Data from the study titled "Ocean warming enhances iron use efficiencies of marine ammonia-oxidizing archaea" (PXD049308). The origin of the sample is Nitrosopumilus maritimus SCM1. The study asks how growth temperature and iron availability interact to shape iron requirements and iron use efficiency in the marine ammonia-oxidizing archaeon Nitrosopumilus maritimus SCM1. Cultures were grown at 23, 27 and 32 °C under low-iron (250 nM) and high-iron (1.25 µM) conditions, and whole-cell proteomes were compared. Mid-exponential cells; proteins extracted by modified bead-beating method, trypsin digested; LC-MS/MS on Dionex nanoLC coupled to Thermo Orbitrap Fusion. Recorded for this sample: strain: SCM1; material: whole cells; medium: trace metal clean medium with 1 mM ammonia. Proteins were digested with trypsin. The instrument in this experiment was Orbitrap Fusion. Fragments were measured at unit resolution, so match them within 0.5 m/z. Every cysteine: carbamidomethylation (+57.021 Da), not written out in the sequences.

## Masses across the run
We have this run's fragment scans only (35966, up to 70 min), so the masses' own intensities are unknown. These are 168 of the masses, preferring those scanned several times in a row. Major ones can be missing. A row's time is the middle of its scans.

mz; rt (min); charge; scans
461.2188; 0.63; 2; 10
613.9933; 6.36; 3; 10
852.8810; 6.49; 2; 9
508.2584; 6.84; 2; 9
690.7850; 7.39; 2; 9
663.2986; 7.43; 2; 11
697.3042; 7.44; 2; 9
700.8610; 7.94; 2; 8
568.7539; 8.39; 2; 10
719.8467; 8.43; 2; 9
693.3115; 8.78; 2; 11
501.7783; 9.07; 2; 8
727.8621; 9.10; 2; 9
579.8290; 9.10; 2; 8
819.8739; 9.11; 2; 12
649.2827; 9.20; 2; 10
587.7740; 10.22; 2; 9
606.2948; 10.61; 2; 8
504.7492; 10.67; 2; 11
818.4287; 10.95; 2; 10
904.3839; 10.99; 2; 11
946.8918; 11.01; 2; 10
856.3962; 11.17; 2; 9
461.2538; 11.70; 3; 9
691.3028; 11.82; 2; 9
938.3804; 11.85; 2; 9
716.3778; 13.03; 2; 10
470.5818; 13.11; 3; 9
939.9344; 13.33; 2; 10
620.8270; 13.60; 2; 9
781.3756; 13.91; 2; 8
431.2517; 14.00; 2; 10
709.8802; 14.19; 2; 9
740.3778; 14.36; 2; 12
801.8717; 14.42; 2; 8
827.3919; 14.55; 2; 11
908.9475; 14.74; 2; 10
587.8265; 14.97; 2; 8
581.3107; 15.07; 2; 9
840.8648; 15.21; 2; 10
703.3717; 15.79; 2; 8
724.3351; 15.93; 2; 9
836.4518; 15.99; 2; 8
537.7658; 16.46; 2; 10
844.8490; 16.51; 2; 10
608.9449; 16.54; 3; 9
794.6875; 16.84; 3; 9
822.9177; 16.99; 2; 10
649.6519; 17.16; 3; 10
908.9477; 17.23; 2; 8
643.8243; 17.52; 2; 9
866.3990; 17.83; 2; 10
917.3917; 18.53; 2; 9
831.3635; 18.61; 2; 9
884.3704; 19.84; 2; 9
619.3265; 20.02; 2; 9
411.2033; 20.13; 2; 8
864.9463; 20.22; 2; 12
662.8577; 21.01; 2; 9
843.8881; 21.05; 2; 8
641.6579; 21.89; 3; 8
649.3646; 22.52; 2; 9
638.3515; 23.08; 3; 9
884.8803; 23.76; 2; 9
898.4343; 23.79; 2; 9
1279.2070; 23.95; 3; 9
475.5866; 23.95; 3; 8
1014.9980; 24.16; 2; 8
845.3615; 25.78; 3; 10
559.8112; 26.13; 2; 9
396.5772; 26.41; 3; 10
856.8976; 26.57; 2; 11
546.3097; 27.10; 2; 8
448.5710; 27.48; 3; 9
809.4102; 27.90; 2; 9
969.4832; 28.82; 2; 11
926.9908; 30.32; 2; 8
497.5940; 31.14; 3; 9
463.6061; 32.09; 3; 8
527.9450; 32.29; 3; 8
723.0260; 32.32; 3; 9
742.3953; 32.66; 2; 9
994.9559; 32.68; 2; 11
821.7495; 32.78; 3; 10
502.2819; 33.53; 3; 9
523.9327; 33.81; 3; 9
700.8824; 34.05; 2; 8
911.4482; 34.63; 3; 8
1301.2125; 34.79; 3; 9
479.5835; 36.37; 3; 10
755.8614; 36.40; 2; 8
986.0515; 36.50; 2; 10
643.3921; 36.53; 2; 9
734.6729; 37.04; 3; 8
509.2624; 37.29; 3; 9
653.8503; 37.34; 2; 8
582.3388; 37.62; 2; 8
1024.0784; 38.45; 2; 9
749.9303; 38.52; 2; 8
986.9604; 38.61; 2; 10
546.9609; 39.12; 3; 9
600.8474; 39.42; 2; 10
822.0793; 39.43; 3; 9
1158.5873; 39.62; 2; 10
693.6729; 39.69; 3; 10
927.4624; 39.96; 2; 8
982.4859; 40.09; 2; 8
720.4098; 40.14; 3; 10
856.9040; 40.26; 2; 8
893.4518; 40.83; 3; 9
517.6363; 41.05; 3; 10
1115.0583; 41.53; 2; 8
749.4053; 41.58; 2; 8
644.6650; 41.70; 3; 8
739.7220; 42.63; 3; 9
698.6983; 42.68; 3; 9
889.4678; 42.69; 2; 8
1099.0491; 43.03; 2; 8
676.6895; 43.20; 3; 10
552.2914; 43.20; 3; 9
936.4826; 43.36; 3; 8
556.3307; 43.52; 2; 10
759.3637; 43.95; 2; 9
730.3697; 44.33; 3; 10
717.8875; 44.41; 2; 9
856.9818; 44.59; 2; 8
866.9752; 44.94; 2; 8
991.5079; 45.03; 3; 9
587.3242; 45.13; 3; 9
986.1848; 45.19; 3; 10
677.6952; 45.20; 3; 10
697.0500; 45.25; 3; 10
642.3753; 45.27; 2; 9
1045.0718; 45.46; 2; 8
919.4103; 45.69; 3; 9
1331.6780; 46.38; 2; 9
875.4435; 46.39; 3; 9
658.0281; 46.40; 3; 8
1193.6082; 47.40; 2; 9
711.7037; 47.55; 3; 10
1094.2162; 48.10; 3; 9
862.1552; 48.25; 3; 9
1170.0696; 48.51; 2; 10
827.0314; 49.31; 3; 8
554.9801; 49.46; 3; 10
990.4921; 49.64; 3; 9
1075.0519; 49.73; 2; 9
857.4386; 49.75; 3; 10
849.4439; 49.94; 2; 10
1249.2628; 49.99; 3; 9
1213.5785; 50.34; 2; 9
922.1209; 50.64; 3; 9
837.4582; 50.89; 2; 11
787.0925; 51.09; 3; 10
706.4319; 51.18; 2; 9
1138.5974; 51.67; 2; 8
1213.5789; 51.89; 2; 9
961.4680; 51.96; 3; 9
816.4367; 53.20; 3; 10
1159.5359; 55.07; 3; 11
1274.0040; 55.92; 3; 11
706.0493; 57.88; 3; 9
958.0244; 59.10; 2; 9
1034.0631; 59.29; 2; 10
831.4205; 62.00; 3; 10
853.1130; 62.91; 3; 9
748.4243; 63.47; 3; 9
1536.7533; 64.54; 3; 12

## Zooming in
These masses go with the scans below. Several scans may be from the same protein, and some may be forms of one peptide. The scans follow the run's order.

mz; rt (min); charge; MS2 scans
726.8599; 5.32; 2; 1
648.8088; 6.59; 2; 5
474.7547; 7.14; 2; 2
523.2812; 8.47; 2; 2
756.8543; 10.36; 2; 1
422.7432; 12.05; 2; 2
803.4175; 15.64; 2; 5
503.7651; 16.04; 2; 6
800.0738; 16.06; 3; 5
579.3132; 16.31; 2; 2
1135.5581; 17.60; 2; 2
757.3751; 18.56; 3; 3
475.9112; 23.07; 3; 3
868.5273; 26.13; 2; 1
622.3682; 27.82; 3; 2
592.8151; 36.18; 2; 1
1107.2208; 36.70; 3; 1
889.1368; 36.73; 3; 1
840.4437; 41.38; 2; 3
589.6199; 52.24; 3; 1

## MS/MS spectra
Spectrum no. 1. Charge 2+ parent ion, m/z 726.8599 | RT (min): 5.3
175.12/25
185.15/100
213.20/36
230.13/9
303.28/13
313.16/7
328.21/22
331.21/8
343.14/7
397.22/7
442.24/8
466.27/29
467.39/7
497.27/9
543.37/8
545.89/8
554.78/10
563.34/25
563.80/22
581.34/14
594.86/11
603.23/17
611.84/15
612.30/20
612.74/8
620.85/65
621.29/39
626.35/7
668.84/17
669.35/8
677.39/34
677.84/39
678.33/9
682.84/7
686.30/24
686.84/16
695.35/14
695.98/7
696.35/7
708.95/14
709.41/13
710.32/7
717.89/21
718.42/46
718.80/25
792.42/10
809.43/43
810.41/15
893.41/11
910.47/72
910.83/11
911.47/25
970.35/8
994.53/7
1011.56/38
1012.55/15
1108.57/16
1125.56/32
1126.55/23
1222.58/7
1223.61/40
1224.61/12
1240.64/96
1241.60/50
Possible identities:
- VLDNTTNNDYKR (prob. 99%)
Peak identities: y1 (175.12), y2 (303.28), y3 (466.27), y4 (581.34), y5 (695.35), y6 (809.43), y7 (910.47), y8 (1011.56), y9 (1125.56), y10 (1240.64), y10(2+) (620.85), b2 (213.20), b3 (328.21), b4 (442.24), b5 (543.37), y6-17 (792.42), y7-17 (893.41), y8-17 (994.53), y8-18(2+) (497.27), y9-17 (1108.57), y10-18 (1222.58), y10-18(2+) (611.84), b6-18 (626.35), b9-17 (970.35), a2 (185.15), y4-18 or y9(2+) (563.34), y11(2+) or y5-18 (677.39), prec-18(2+) (717.89), y3 13C (467.39), y6 13C (810.41), y8 13C (1012.55), y9 13C (1126.55), y10 13C (1241.60)

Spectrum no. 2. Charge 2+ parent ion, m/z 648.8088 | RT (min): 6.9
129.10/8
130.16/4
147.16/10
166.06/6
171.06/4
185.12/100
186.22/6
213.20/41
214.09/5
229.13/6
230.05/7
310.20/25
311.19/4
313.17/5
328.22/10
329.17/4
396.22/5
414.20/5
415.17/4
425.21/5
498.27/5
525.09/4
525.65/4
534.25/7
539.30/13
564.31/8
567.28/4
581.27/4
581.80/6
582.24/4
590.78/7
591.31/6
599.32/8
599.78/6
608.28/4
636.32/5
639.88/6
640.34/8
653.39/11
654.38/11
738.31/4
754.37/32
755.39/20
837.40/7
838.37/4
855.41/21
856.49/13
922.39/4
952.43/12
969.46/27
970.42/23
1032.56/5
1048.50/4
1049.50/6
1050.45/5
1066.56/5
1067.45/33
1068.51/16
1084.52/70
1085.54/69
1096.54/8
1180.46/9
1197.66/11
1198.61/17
Against scan 1, this peptide measures about 156.10 Da lighter. The peaks in common include that scan's b2 and b3. Moved by the same mass: scan 1's y2 to 147.16 (y1 here), y5 to 539.30 (y4 here), y6 to 653.39 (y5 here), y7 to 754.37 (y6 here), y8 to 855.41 (y7 here).
Possible identities:
- VLDNTTNNDYK (prob. 99%)
Peak identities: y1 (147.16), y4 (539.30), y5 (653.39), y6 (754.37), y7 (855.41), y8 (969.46), y9 (1084.52), y10 (1197.66), y10(2+) (599.32), b2 (213.20), b3 (328.22), y1-18 (129.10), y5-17 (636.32), y7-18 (837.40), y8-17 (952.43), y9-18 (1066.56), y9-17 (1067.45), y10-17 (1180.46), a2 (185.12), a4 (414.20), y2 or b3-18 (310.20), prec-18(2+) (639.88), y6 13C (755.39), y7 13C (856.49), y9-17 13C (1068.51)

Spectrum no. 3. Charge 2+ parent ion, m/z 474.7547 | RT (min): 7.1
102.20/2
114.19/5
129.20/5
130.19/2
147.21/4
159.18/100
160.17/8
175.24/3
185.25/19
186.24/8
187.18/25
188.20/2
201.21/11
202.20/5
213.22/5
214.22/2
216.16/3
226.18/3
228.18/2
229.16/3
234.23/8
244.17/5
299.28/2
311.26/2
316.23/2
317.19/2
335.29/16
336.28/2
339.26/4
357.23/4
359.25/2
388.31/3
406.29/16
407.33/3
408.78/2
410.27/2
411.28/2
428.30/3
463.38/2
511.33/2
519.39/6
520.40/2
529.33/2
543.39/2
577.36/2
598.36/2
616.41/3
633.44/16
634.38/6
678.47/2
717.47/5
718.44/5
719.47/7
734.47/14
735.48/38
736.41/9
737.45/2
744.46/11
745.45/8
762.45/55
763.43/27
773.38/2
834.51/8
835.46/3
Possible identities:
- SVENLATSK (prob. 99%)
Peak identities: y1 (147.21), y2 (234.23), y3 (335.29), y4 (406.29), y5 (519.39), y6 (633.44), y7 (762.45), b2 (187.18), b3 (316.23), b5 (543.39), y1-18 (129.20), y2-18 (216.16), y4-18 (388.31), y6-17 (616.41), y7-18 (744.46), a2 (159.18), y4 13C (407.33), y5 13C (520.40), y6 13C (634.38), y7 13C (763.43)

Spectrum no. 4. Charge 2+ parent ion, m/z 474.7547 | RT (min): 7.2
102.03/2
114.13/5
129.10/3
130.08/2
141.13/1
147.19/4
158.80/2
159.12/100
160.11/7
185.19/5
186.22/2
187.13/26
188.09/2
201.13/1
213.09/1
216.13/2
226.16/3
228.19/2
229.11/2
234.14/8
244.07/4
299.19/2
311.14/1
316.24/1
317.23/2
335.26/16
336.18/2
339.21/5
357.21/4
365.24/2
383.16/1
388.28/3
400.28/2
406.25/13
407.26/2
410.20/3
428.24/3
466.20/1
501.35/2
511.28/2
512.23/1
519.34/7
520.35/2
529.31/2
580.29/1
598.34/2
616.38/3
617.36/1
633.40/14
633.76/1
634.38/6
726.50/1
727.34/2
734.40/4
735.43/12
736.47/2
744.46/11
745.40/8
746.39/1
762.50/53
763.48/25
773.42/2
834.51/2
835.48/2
Same precursor as scan 3 and at about the same time. Shared peaks include that scan's b2, y1, y2, y3, y4, y5, y6 and y7.
Possible identities:
- SVENLATSK (prob. 99%)
Peak identities: y1 (147.19), y2 (234.14), y3 (335.26), y4 (406.25), y5 (519.34), y6 (633.40), y7 (762.50), b2 (187.13), y1-18 (129.10), y2-18 (216.13), y4-18 (388.28), y6-17 (616.38), y7-18 (744.46), a2 (159.12), y4 13C (407.26), y5 13C (520.35), y6-17 13C (617.36), y7 13C (763.48)

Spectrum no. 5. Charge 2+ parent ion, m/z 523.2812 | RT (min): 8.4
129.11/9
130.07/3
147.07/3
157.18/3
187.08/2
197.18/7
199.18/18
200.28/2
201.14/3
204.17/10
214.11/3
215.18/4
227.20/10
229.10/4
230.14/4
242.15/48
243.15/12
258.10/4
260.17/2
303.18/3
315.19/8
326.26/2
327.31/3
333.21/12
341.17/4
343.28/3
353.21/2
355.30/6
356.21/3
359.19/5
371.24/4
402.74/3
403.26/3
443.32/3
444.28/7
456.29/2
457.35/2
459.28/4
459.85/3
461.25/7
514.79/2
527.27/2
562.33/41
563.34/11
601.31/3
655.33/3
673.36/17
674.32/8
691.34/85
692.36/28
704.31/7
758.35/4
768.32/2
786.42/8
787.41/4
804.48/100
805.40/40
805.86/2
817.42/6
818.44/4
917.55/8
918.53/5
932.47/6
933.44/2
Possible identities:
- GAILETQEGK (prob. 99%)
Peak identities: y1 (147.07), y2 (204.17), y3 (333.21), y4 (461.25), y5 (562.33), y6 (691.34), y7 (804.48), y7(2+) (402.74), y8 (917.55), y8(2+) (459.28), b2 (129.11), b3 (242.15), b4 (355.30), y3-18 (315.19), y4-18 (443.32), y4-17 (444.28), y6-18 (673.36), y7-18 (786.42), a3 (214.11), a4 (327.31), a5 (456.29), y5 13C (563.34), y6 13C (692.36), y7 13C (805.40), y8 13C (918.53)

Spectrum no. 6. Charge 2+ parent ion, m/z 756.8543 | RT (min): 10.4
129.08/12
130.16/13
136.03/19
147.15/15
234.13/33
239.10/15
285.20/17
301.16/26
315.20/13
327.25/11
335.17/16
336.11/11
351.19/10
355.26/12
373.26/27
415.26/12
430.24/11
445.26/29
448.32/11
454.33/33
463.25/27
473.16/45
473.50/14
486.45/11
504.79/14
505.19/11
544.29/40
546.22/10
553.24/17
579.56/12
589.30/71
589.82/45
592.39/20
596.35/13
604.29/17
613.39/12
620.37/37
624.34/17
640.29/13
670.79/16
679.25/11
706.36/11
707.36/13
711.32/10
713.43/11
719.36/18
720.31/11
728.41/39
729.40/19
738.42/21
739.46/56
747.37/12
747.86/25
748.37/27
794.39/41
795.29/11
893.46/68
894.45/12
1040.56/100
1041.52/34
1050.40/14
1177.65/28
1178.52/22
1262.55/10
Possible identities:
- TAYHFVSEDGATSK (prob. 99%)
Peak identities: y1 (147.15), y2 (234.13), y3 (335.17), y5 (463.25), y7 (707.36), y8 (794.39), y9 (893.46), y10 (1040.56), y11 (1177.65), y11(2+) (589.30), y12(2+) (670.79), y13(2+) (706.36), b4 (473.16), b5 (620.37), b6 (719.36), b9 (1050.40), y1-18 (129.08), y1-17 (130.16), a5 (592.39), a4 or y5-18 (445.26), prec-18(2+) (747.86), imm(Y) (136.03), y8 13C (795.29), y9 13C (894.45), y10 13C (1041.52)

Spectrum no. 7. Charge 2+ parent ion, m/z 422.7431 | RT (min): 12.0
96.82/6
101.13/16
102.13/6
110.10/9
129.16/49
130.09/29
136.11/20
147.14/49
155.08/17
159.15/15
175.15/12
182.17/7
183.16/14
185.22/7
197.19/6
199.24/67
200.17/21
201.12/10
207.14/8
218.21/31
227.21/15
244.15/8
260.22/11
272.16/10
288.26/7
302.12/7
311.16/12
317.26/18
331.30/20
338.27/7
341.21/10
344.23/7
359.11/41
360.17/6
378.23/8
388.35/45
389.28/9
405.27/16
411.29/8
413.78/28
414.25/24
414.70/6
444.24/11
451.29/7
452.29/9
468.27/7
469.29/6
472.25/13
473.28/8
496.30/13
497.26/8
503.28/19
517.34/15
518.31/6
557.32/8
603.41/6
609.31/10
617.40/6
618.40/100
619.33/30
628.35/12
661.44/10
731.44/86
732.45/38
Possible identities:
- ILDDAGIK (prob. 99%)
Peak identities: y1 (147.14), y2 (260.22), y3 (317.26), y4 (388.35), y5 (503.28), y6 (618.40), y7 (731.44), b2 (227.21), y1-18 (129.16), a2 (199.24), a6 (557.32), prec-18(2+) (413.78), y4 13C (389.28), y6 13C (619.33), y7 13C (732.45)

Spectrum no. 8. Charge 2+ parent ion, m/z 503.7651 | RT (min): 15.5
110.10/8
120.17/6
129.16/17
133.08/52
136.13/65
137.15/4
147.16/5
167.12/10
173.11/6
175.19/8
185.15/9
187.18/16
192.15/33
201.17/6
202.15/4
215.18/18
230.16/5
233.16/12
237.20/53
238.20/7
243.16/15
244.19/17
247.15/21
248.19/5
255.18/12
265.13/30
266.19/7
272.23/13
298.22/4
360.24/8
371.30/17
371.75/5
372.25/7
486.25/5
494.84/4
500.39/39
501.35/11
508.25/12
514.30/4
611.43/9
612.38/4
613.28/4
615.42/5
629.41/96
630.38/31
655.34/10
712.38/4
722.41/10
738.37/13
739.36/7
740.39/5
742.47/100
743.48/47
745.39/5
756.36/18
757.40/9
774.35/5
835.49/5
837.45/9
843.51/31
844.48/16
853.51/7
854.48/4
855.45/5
Possible identities:
- YTIEEVPR (prob. 99%)
Peak identities: y1 (175.19), y2 (272.23), y3 (371.30), y4 (500.39), y5 (629.41), y6 (742.47), y6(2+) (371.75), y7 (843.51), b2 (265.13), y2-17 (255.18), y5-18 (611.43), b2-18 (247.15), b3-18 (360.24), a2 (237.20), prec-18(2+) (494.84), y4 13C (501.35), y5 13C (630.38), y6 13C (743.48), y7 13C (844.48)

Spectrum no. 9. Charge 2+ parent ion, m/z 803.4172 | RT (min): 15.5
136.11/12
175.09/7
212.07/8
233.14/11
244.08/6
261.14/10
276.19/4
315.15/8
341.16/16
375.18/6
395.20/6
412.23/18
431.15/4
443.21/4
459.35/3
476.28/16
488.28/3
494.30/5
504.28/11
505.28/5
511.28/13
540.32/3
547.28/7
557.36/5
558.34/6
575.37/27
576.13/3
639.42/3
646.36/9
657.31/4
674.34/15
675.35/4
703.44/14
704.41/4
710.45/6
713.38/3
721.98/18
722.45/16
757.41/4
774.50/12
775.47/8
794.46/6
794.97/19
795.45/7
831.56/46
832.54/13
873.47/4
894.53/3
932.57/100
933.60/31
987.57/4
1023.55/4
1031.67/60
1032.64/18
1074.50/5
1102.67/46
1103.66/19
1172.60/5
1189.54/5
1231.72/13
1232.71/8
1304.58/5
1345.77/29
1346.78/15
Possible identities:
- YPNEAVTGAQVTVTR (prob. 99%)
Peak identities: y1 (175.09), y2 (276.19), y6 (703.44), y7 (774.50), y8 (831.56), y9 (932.57), y10 (1031.67), y11 (1102.67), y12 (1231.72), y13 (1345.77), y14(2+) (721.98), b2 (261.14), b3 (375.18), b4 (504.28), b6 (674.34), b7 (775.47), y4-17 (459.35), b6-17 (657.31), a2 (233.14), a5 (547.28), a6 (646.36), y4 or a4 (476.28), y5 or b5 (575.37), prec-18(2+) (794.46), b6 13C (675.35), y6 13C (704.41), y8 13C (832.54), y9 13C (933.60), y10 13C (1032.64), y11 13C (1103.66), y12 13C (1232.71), y13 13C (1346.78)

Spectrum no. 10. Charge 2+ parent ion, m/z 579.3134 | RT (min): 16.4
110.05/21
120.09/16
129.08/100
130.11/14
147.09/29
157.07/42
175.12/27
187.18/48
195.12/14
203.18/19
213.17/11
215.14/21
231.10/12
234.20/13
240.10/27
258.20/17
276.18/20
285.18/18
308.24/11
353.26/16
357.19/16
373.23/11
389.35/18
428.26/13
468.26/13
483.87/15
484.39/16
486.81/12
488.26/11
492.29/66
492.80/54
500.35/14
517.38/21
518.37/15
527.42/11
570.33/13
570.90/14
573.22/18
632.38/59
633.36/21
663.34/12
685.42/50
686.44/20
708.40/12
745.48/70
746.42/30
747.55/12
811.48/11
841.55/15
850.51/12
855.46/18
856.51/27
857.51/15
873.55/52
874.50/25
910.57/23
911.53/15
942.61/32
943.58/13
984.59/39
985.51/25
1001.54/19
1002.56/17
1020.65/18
Possible identities:
- HGLSSLSELSK (prob. 90%)
- GVQQLDQLEK (prob. 5%)
Peak identities (best match): y1 (147.09), y2 (234.20), y8 (850.51), y10 (1020.65), b2 (195.12), b3 (308.24), b8 (811.48), y1-18 (129.08), prec-18(2+) (570.33)

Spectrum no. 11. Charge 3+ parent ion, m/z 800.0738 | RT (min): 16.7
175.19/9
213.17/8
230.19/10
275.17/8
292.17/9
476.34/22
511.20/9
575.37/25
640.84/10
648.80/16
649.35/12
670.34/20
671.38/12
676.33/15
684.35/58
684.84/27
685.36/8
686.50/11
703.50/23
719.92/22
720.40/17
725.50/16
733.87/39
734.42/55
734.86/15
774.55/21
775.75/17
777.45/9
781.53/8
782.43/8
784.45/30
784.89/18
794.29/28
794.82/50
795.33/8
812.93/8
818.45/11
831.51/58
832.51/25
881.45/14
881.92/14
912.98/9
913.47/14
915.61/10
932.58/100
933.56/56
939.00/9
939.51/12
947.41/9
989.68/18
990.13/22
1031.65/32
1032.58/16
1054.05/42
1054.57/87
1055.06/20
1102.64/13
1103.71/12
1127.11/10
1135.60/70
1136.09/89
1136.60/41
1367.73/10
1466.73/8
Compared with scan 9, the neutral mass is about 792.38 Da heavier. The peaks in common include scan 9's y1, y6, y7, y8, y9, y10 and y11. Shifted by that mass: that scan's b6 to 1466.73 (b12 here).
Possible identities:
- KYETDRYPNEAVTGAQVTVTR (prob. 99%)
Peak identities: y1 (175.19), y4 (476.34), y5 (575.37), y6 (703.50), y7 (774.55), y8 (831.51), y9 (932.58), y10 (1031.65), y11 (1102.64), y16(2+) (881.45), y17(2+) (939.00), y18(2+) (989.68), y19(2+) (1054.05), y20(2+) (1135.60), b2 (292.17), b10(2+) (648.80), b11 (1367.73), b11(2+) (684.35), b12 (1466.73), b12(2+) (733.87), b13(2+) (784.45), b14(2+) (812.93), y6-17 (686.50), y9-17 (915.61), b2-17 (275.17), prec-18(3+) (794.29), y8 13C (832.51), y9 13C (933.56), y10 13C (1032.58)

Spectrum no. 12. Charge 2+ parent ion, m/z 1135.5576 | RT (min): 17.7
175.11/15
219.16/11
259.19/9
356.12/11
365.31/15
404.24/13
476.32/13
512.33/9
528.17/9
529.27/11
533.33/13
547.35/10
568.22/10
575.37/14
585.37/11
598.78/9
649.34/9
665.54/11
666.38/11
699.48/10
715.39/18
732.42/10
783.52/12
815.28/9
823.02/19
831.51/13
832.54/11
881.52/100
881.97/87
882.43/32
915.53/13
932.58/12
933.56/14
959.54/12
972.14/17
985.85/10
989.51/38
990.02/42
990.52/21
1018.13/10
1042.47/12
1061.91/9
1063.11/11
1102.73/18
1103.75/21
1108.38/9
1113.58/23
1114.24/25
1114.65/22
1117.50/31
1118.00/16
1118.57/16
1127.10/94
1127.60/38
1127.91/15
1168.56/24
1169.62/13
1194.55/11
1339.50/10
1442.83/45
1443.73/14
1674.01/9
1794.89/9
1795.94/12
Against scan 11, this peptide measures about 128.10 Da lighter. The peaks in common include scan 11's y1, y4, y5, y8, y9, y11, y16(2+) and y18(2+).
Possible identities:
- YETDRYPNEAVTGAQVTVTR (prob. 99%)
Peak identities: y1 (175.11), y4 (476.32), y5 (575.37), y8 (831.51), y9 (932.58), y11 (1102.73), y14 (1442.83), y16(2+) (881.52), y18(2+) (989.51), b5 (665.54), b9 (1168.56), b16 (1794.89), y2-17 (259.19), y9-17 (915.53), b9 13C (1169.62), y14 13C (1443.73), b16 13C (1795.94)

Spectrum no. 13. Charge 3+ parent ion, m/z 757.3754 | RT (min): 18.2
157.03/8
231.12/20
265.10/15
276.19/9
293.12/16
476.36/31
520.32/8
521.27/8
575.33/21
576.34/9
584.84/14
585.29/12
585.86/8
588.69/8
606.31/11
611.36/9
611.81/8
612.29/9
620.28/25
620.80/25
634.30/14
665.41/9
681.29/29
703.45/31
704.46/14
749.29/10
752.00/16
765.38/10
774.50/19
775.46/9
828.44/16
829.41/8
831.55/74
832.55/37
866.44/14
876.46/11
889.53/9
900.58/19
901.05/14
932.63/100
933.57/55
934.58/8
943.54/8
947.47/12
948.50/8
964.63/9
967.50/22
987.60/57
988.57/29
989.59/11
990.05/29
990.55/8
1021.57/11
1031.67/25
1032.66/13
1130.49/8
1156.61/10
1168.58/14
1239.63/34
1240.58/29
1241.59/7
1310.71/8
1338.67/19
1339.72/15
The same neutral mass as scan 12, at another charge and at about the same time. Recurring here: that scan's b5, b9, y4, y5, y8 and y9.
Possible identities:
- YETDRYPNEAVTGAQVTVTR (prob. 99%)
Peak identities: y2 (276.19), y4 (476.36), y5 (575.33), y6 (703.45), y7 (774.50), y8 (831.55), y9 (932.63), y10 (1031.67), b2 (293.12), b5 (665.41), b6 (828.44), b8(2+) (520.32), b9 (1168.58), b9(2+) (584.84), b10 (1239.63), b10(2+) (620.28), b11 (1338.67), b13(2+) (749.29), y1-18 (157.03), b8-18 (1021.57), b10-18(2+) (611.36), a2 (265.10), a11 (1310.71), y5 13C (576.34), y6 13C (704.46), y7 13C (775.46), b6 13C (829.41), y8 13C (832.55), y9 13C (933.57), y10 13C (1032.66), b10 13C (1240.58), b11 13C (1339.72)

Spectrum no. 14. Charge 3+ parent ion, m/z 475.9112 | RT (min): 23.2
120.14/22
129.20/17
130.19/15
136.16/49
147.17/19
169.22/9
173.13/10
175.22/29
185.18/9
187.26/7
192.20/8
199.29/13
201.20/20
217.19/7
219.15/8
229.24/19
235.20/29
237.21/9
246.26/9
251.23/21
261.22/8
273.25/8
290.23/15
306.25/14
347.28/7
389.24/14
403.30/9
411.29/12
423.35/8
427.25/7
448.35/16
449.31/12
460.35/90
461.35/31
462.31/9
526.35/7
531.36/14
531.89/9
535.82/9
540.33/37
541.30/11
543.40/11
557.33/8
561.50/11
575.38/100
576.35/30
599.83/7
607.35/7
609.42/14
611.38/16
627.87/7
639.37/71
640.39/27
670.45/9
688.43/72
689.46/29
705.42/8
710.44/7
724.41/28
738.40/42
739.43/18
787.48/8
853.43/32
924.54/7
Possible identities:
- LHCEVVLDGLDR (prob. 99%)
Peak identities: y1 (175.22), y2 (290.23), y3 (403.30), y4 (460.35), y5 (575.38), y6 (688.43), y7 (787.48), b2 (251.23), b3 (411.29), b4 (540.33), b5 (639.37), b6 (738.40), y2-17 (273.25), y5-18 (557.33), y6-18 (670.45), a5 (611.38), y4 13C (461.35), b4 13C (541.30), y5 13C (576.35), b5 13C (640.39), y6 13C (689.46), b6 13C (739.43)

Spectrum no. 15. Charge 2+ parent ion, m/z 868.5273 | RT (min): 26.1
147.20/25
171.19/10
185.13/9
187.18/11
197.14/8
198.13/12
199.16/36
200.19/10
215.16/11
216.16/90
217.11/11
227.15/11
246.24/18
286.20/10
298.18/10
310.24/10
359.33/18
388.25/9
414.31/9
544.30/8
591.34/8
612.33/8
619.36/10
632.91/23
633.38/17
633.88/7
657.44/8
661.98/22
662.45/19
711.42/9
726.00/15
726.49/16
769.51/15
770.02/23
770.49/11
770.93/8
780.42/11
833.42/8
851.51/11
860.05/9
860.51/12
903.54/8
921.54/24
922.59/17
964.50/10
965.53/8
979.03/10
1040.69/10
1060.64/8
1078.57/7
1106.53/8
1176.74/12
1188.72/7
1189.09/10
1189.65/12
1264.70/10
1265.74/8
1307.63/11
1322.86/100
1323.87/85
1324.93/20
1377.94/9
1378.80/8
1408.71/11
Possible identities:
- VVSKPGQNGIVNAILVK (prob. 99%)
Peak identities: y1 (147.20), y2 (246.24), y3 (359.33), y6 (657.44), y10 (1040.69), y13 (1322.86), y13(2+) (661.98), y14(2+) (726.00), y15(2+) (769.51), b2 (199.16), b3 (286.20), b4 (414.31), b13 (1264.70), b13(2+) (632.91), b14 (1377.94), b12-17 (1176.74), a2 (171.19), b13 13C (1265.74), y13 13C (1323.87), b14 13C (1378.80)

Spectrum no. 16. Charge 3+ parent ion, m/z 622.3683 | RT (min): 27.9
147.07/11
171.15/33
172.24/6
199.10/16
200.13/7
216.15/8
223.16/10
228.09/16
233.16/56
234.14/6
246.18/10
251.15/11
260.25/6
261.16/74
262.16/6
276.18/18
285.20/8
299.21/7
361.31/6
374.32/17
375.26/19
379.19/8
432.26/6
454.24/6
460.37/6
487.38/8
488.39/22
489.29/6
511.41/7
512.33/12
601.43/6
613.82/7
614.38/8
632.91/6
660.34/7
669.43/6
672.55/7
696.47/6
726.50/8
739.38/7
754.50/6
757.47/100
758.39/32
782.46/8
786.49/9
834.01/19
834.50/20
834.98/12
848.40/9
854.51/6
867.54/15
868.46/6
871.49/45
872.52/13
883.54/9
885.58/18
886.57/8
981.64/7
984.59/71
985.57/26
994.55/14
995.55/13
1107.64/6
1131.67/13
Compared with scan 15, this peptide measures about 129.04 Da heavier. Shared peaks include scan 15's b2 and b13(2+). Moved by the same mass, divided by the ion's charge: that scan's y1 to 276.18 (y2 here), y2 to 375.26 (y3 here), y3 to 488.39 (y4 here), y6 to 786.49 (y7 here), y13(2+) to 726.50 (y14(2+) here).
Possible identities:
- VVSKPGQNGIVNAILVKE (prob. 99%)
Peak identities: y2 (276.18), y3 (375.26), y4 (488.39), y5 (601.43), y6 (672.55), y7 (786.49), y8 (885.58), y14(2+) (726.50), y16(2+) (834.01), y17(2+) (883.54), b2 (199.10), b5 (511.41), b7 (696.47), b9 (867.54), b13(2+) (632.91), y9-17 (981.64), a2 (171.15), y4 13C (489.29), b9 13C (868.46), y8 13C (886.57)

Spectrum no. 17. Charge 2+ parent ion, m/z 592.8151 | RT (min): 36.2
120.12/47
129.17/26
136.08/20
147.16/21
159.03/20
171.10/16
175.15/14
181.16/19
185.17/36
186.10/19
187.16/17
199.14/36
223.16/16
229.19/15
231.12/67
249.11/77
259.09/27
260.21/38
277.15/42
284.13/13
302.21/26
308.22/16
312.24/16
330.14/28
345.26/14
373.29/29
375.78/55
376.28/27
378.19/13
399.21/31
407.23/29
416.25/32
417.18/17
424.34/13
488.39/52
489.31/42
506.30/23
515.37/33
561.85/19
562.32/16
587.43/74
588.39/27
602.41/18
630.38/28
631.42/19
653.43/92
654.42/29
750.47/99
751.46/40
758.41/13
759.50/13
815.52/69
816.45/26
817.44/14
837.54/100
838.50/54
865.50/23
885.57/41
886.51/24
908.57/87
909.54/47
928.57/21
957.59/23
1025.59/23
Possible identities:
- EFASYVDILK (prob. 99%)
Peak identities: y1 (147.16), y2 (260.21), y3 (373.29), y4 (488.39), y5 (587.43), y6 (750.47), y6(2+) (375.78), y7 (837.54), y8 (908.57), b2 (277.15), y1-18 (129.17), b2-18 (259.09), b3-18 (330.14), a2 (249.11), a4 (407.23), imm(F) (120.12), imm(Y) (136.08), y5 13C (588.39), y6 13C (751.46), y7 13C (838.50), y8 13C (909.54)

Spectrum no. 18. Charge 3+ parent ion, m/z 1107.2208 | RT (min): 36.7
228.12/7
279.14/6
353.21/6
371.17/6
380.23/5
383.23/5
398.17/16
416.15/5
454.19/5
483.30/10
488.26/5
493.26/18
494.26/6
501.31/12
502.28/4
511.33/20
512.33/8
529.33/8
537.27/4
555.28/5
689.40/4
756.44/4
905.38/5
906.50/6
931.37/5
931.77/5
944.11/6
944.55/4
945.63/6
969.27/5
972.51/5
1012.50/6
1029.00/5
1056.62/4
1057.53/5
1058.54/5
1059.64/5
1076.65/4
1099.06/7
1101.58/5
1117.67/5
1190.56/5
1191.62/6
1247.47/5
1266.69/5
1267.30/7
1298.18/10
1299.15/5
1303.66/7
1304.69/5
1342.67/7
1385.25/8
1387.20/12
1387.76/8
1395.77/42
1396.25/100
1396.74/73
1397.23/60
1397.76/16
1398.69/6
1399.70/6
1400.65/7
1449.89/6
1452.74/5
Possible identities: unknown

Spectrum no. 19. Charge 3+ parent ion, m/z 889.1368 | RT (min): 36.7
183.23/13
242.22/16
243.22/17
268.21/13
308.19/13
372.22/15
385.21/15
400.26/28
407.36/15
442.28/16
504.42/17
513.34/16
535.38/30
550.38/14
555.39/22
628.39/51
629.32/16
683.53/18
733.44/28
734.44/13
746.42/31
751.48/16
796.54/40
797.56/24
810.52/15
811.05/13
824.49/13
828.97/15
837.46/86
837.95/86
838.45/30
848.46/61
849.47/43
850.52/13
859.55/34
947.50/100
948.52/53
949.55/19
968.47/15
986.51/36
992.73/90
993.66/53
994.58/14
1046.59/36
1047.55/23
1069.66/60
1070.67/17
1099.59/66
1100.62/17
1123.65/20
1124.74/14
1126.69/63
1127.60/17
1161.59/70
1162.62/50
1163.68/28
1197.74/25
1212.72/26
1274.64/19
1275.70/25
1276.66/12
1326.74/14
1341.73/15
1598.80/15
Possible identities:
- LKPSTVGIPVPGMNLDVVDNDGNSVK (prob. 99%)
Peak identities: y5 (504.42), y7 (733.44), y8 (848.46), y9 (947.50), y10 (1046.59), y11 (1161.59), y12 (1274.64), y16(2+) (837.46), y24(2+) (1212.72), b2 (242.22), b7 (683.53), b8 (796.54), b10 (992.73), b16(2+) (810.52), y14-18(2+) (751.48), y7 13C (734.44), b8 13C (797.56), y8 13C (849.47), y9 13C (948.52), b10 13C (993.66), y10 13C (1047.55), y11 13C (1162.62)

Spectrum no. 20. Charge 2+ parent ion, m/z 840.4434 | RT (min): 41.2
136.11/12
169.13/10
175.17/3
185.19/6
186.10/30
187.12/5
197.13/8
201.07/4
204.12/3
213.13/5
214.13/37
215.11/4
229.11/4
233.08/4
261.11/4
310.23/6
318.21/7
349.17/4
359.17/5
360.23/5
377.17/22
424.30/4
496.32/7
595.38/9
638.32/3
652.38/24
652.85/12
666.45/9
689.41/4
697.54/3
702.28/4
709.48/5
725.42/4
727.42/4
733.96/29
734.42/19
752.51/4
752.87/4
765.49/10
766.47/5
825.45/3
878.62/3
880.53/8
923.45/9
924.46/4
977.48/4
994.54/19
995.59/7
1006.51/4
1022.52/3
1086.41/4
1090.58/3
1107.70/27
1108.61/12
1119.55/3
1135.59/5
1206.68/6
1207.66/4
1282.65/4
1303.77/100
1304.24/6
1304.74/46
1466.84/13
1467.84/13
Possible identities:
- NVYPVLNDVAVFSSR (prob. 99%)
Peak identities: y1 (175.17), y4 (496.32), y5 (595.38), y6 (666.45), y7 (765.49), y8 (880.53), y9 (994.54), y10 (1107.70), y11 (1206.68), y12 (1303.77), y12(2+) (652.38), y13 (1466.84), y13(2+) (733.96), b2 (214.13), b3 (377.17), y9-17 (977.48), y10-17 (1090.58), b2-17 (197.13), b3-18 (359.17), a2 (186.10), imm(Y) (136.11), y7 13C (766.47), y9 13C (995.59), y10 13C (1108.61), y11 13C (1207.66), y13 13C (1467.84)

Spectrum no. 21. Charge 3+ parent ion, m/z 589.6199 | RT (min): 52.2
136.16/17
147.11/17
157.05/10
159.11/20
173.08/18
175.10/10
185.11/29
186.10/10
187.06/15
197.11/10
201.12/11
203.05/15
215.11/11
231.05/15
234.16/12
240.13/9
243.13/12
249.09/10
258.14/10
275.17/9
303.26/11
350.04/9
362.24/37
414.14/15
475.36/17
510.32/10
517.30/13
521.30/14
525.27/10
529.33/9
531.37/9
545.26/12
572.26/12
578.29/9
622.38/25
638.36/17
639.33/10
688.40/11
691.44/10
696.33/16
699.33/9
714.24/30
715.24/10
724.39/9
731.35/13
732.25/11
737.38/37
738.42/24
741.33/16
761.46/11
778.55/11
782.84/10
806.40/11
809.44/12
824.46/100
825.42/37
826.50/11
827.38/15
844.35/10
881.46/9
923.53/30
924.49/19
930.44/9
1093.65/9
Possible identities:
- DDSNLEGIVSDFISQK (prob. 99%)
Peak identities: y1 (147.11), y2 (275.17), y3 (362.24), y4 (475.36), y5 (622.38), y6 (737.38), y7 (824.46), y8 (923.53), y10 (1093.65), b2 (231.05), b5 (545.26), b7 (731.35), b8 (844.35), y2-17 (258.14), y7-18 (806.40), b4-18 (414.14), b7-17 (714.24), a2 (203.05), a5 (517.30), b7-17 13C (715.24), y7 13C (825.42), y8 13C (924.49)

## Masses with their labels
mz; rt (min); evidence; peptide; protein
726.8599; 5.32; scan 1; VLDNTTNNDYKR; rps8e
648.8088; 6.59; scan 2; VLDNTTNNDYK; rps8e
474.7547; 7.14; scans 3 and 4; SVENLATSK; rps8e
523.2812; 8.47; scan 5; GAILETQEGK; rps8e
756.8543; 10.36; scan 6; TAYHFVSEDGATSK; acetate--CoA ligase (A9A1C7)
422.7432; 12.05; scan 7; ILDDAGIK; nadK
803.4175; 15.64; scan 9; YPNEAVTGAQVTVTR; rps8e
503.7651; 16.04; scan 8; YTIEEVPR; nadK
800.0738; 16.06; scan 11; KYETDRYPNEAVTGAQVTVTR; rps8e
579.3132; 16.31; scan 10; HGLSSLSELSK; acetate--CoA ligase (A9A1C7)
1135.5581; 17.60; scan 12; YETDRYPNEAVTGAQVTVTR; rps8e
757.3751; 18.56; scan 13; YETDRYPNEAVTGAQVTVTR; rps8e
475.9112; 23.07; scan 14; LHCEVVLDGLDR; nadK
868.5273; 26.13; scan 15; VVSKPGQNGIVNAILVK; rps8e
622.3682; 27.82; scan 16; VVSKPGQNGIVNAILVKE; rps8e
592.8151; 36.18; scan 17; EFASYVDILK; nadK
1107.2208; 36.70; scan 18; unknown; -
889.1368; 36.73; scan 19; LKPSTVGIPVPGMNLDVVDNDGNSVK; acetate--CoA ligase (A9A1C7)
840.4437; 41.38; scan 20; NVYPVLNDVAVFSSR; nadK
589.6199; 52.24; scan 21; DDSNLEGIVSDFISQK; acetate--CoA ligase (A9A1C7)

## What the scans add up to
- Scans 1, 2, 3, 4, 5, 9, 11, 12, 13, 15 and 16: 9 peptides of Small ribosomal subunit protein eS8 (rps8e, A9A203). These scans cover residues 4-12, 26-46, 80-91, 98-107 and 110-127 of its 127 residues.
- Scans 6, 10, 19 and 21: 4 peptides of acetate--CoA ligase (Nmar_0866, A9A1C7). These scans cover residues 25-35, 99-112, 433-458 and 569-584 of its 641 residues.
- Scans 7, 8, 14, 17 and 20: 5 peptides of NAD kinase (nadK, A9A2A6). These scans cover residues 21-28, 85-94, 98-105, 114-128 and 211-222 of its 332 residues.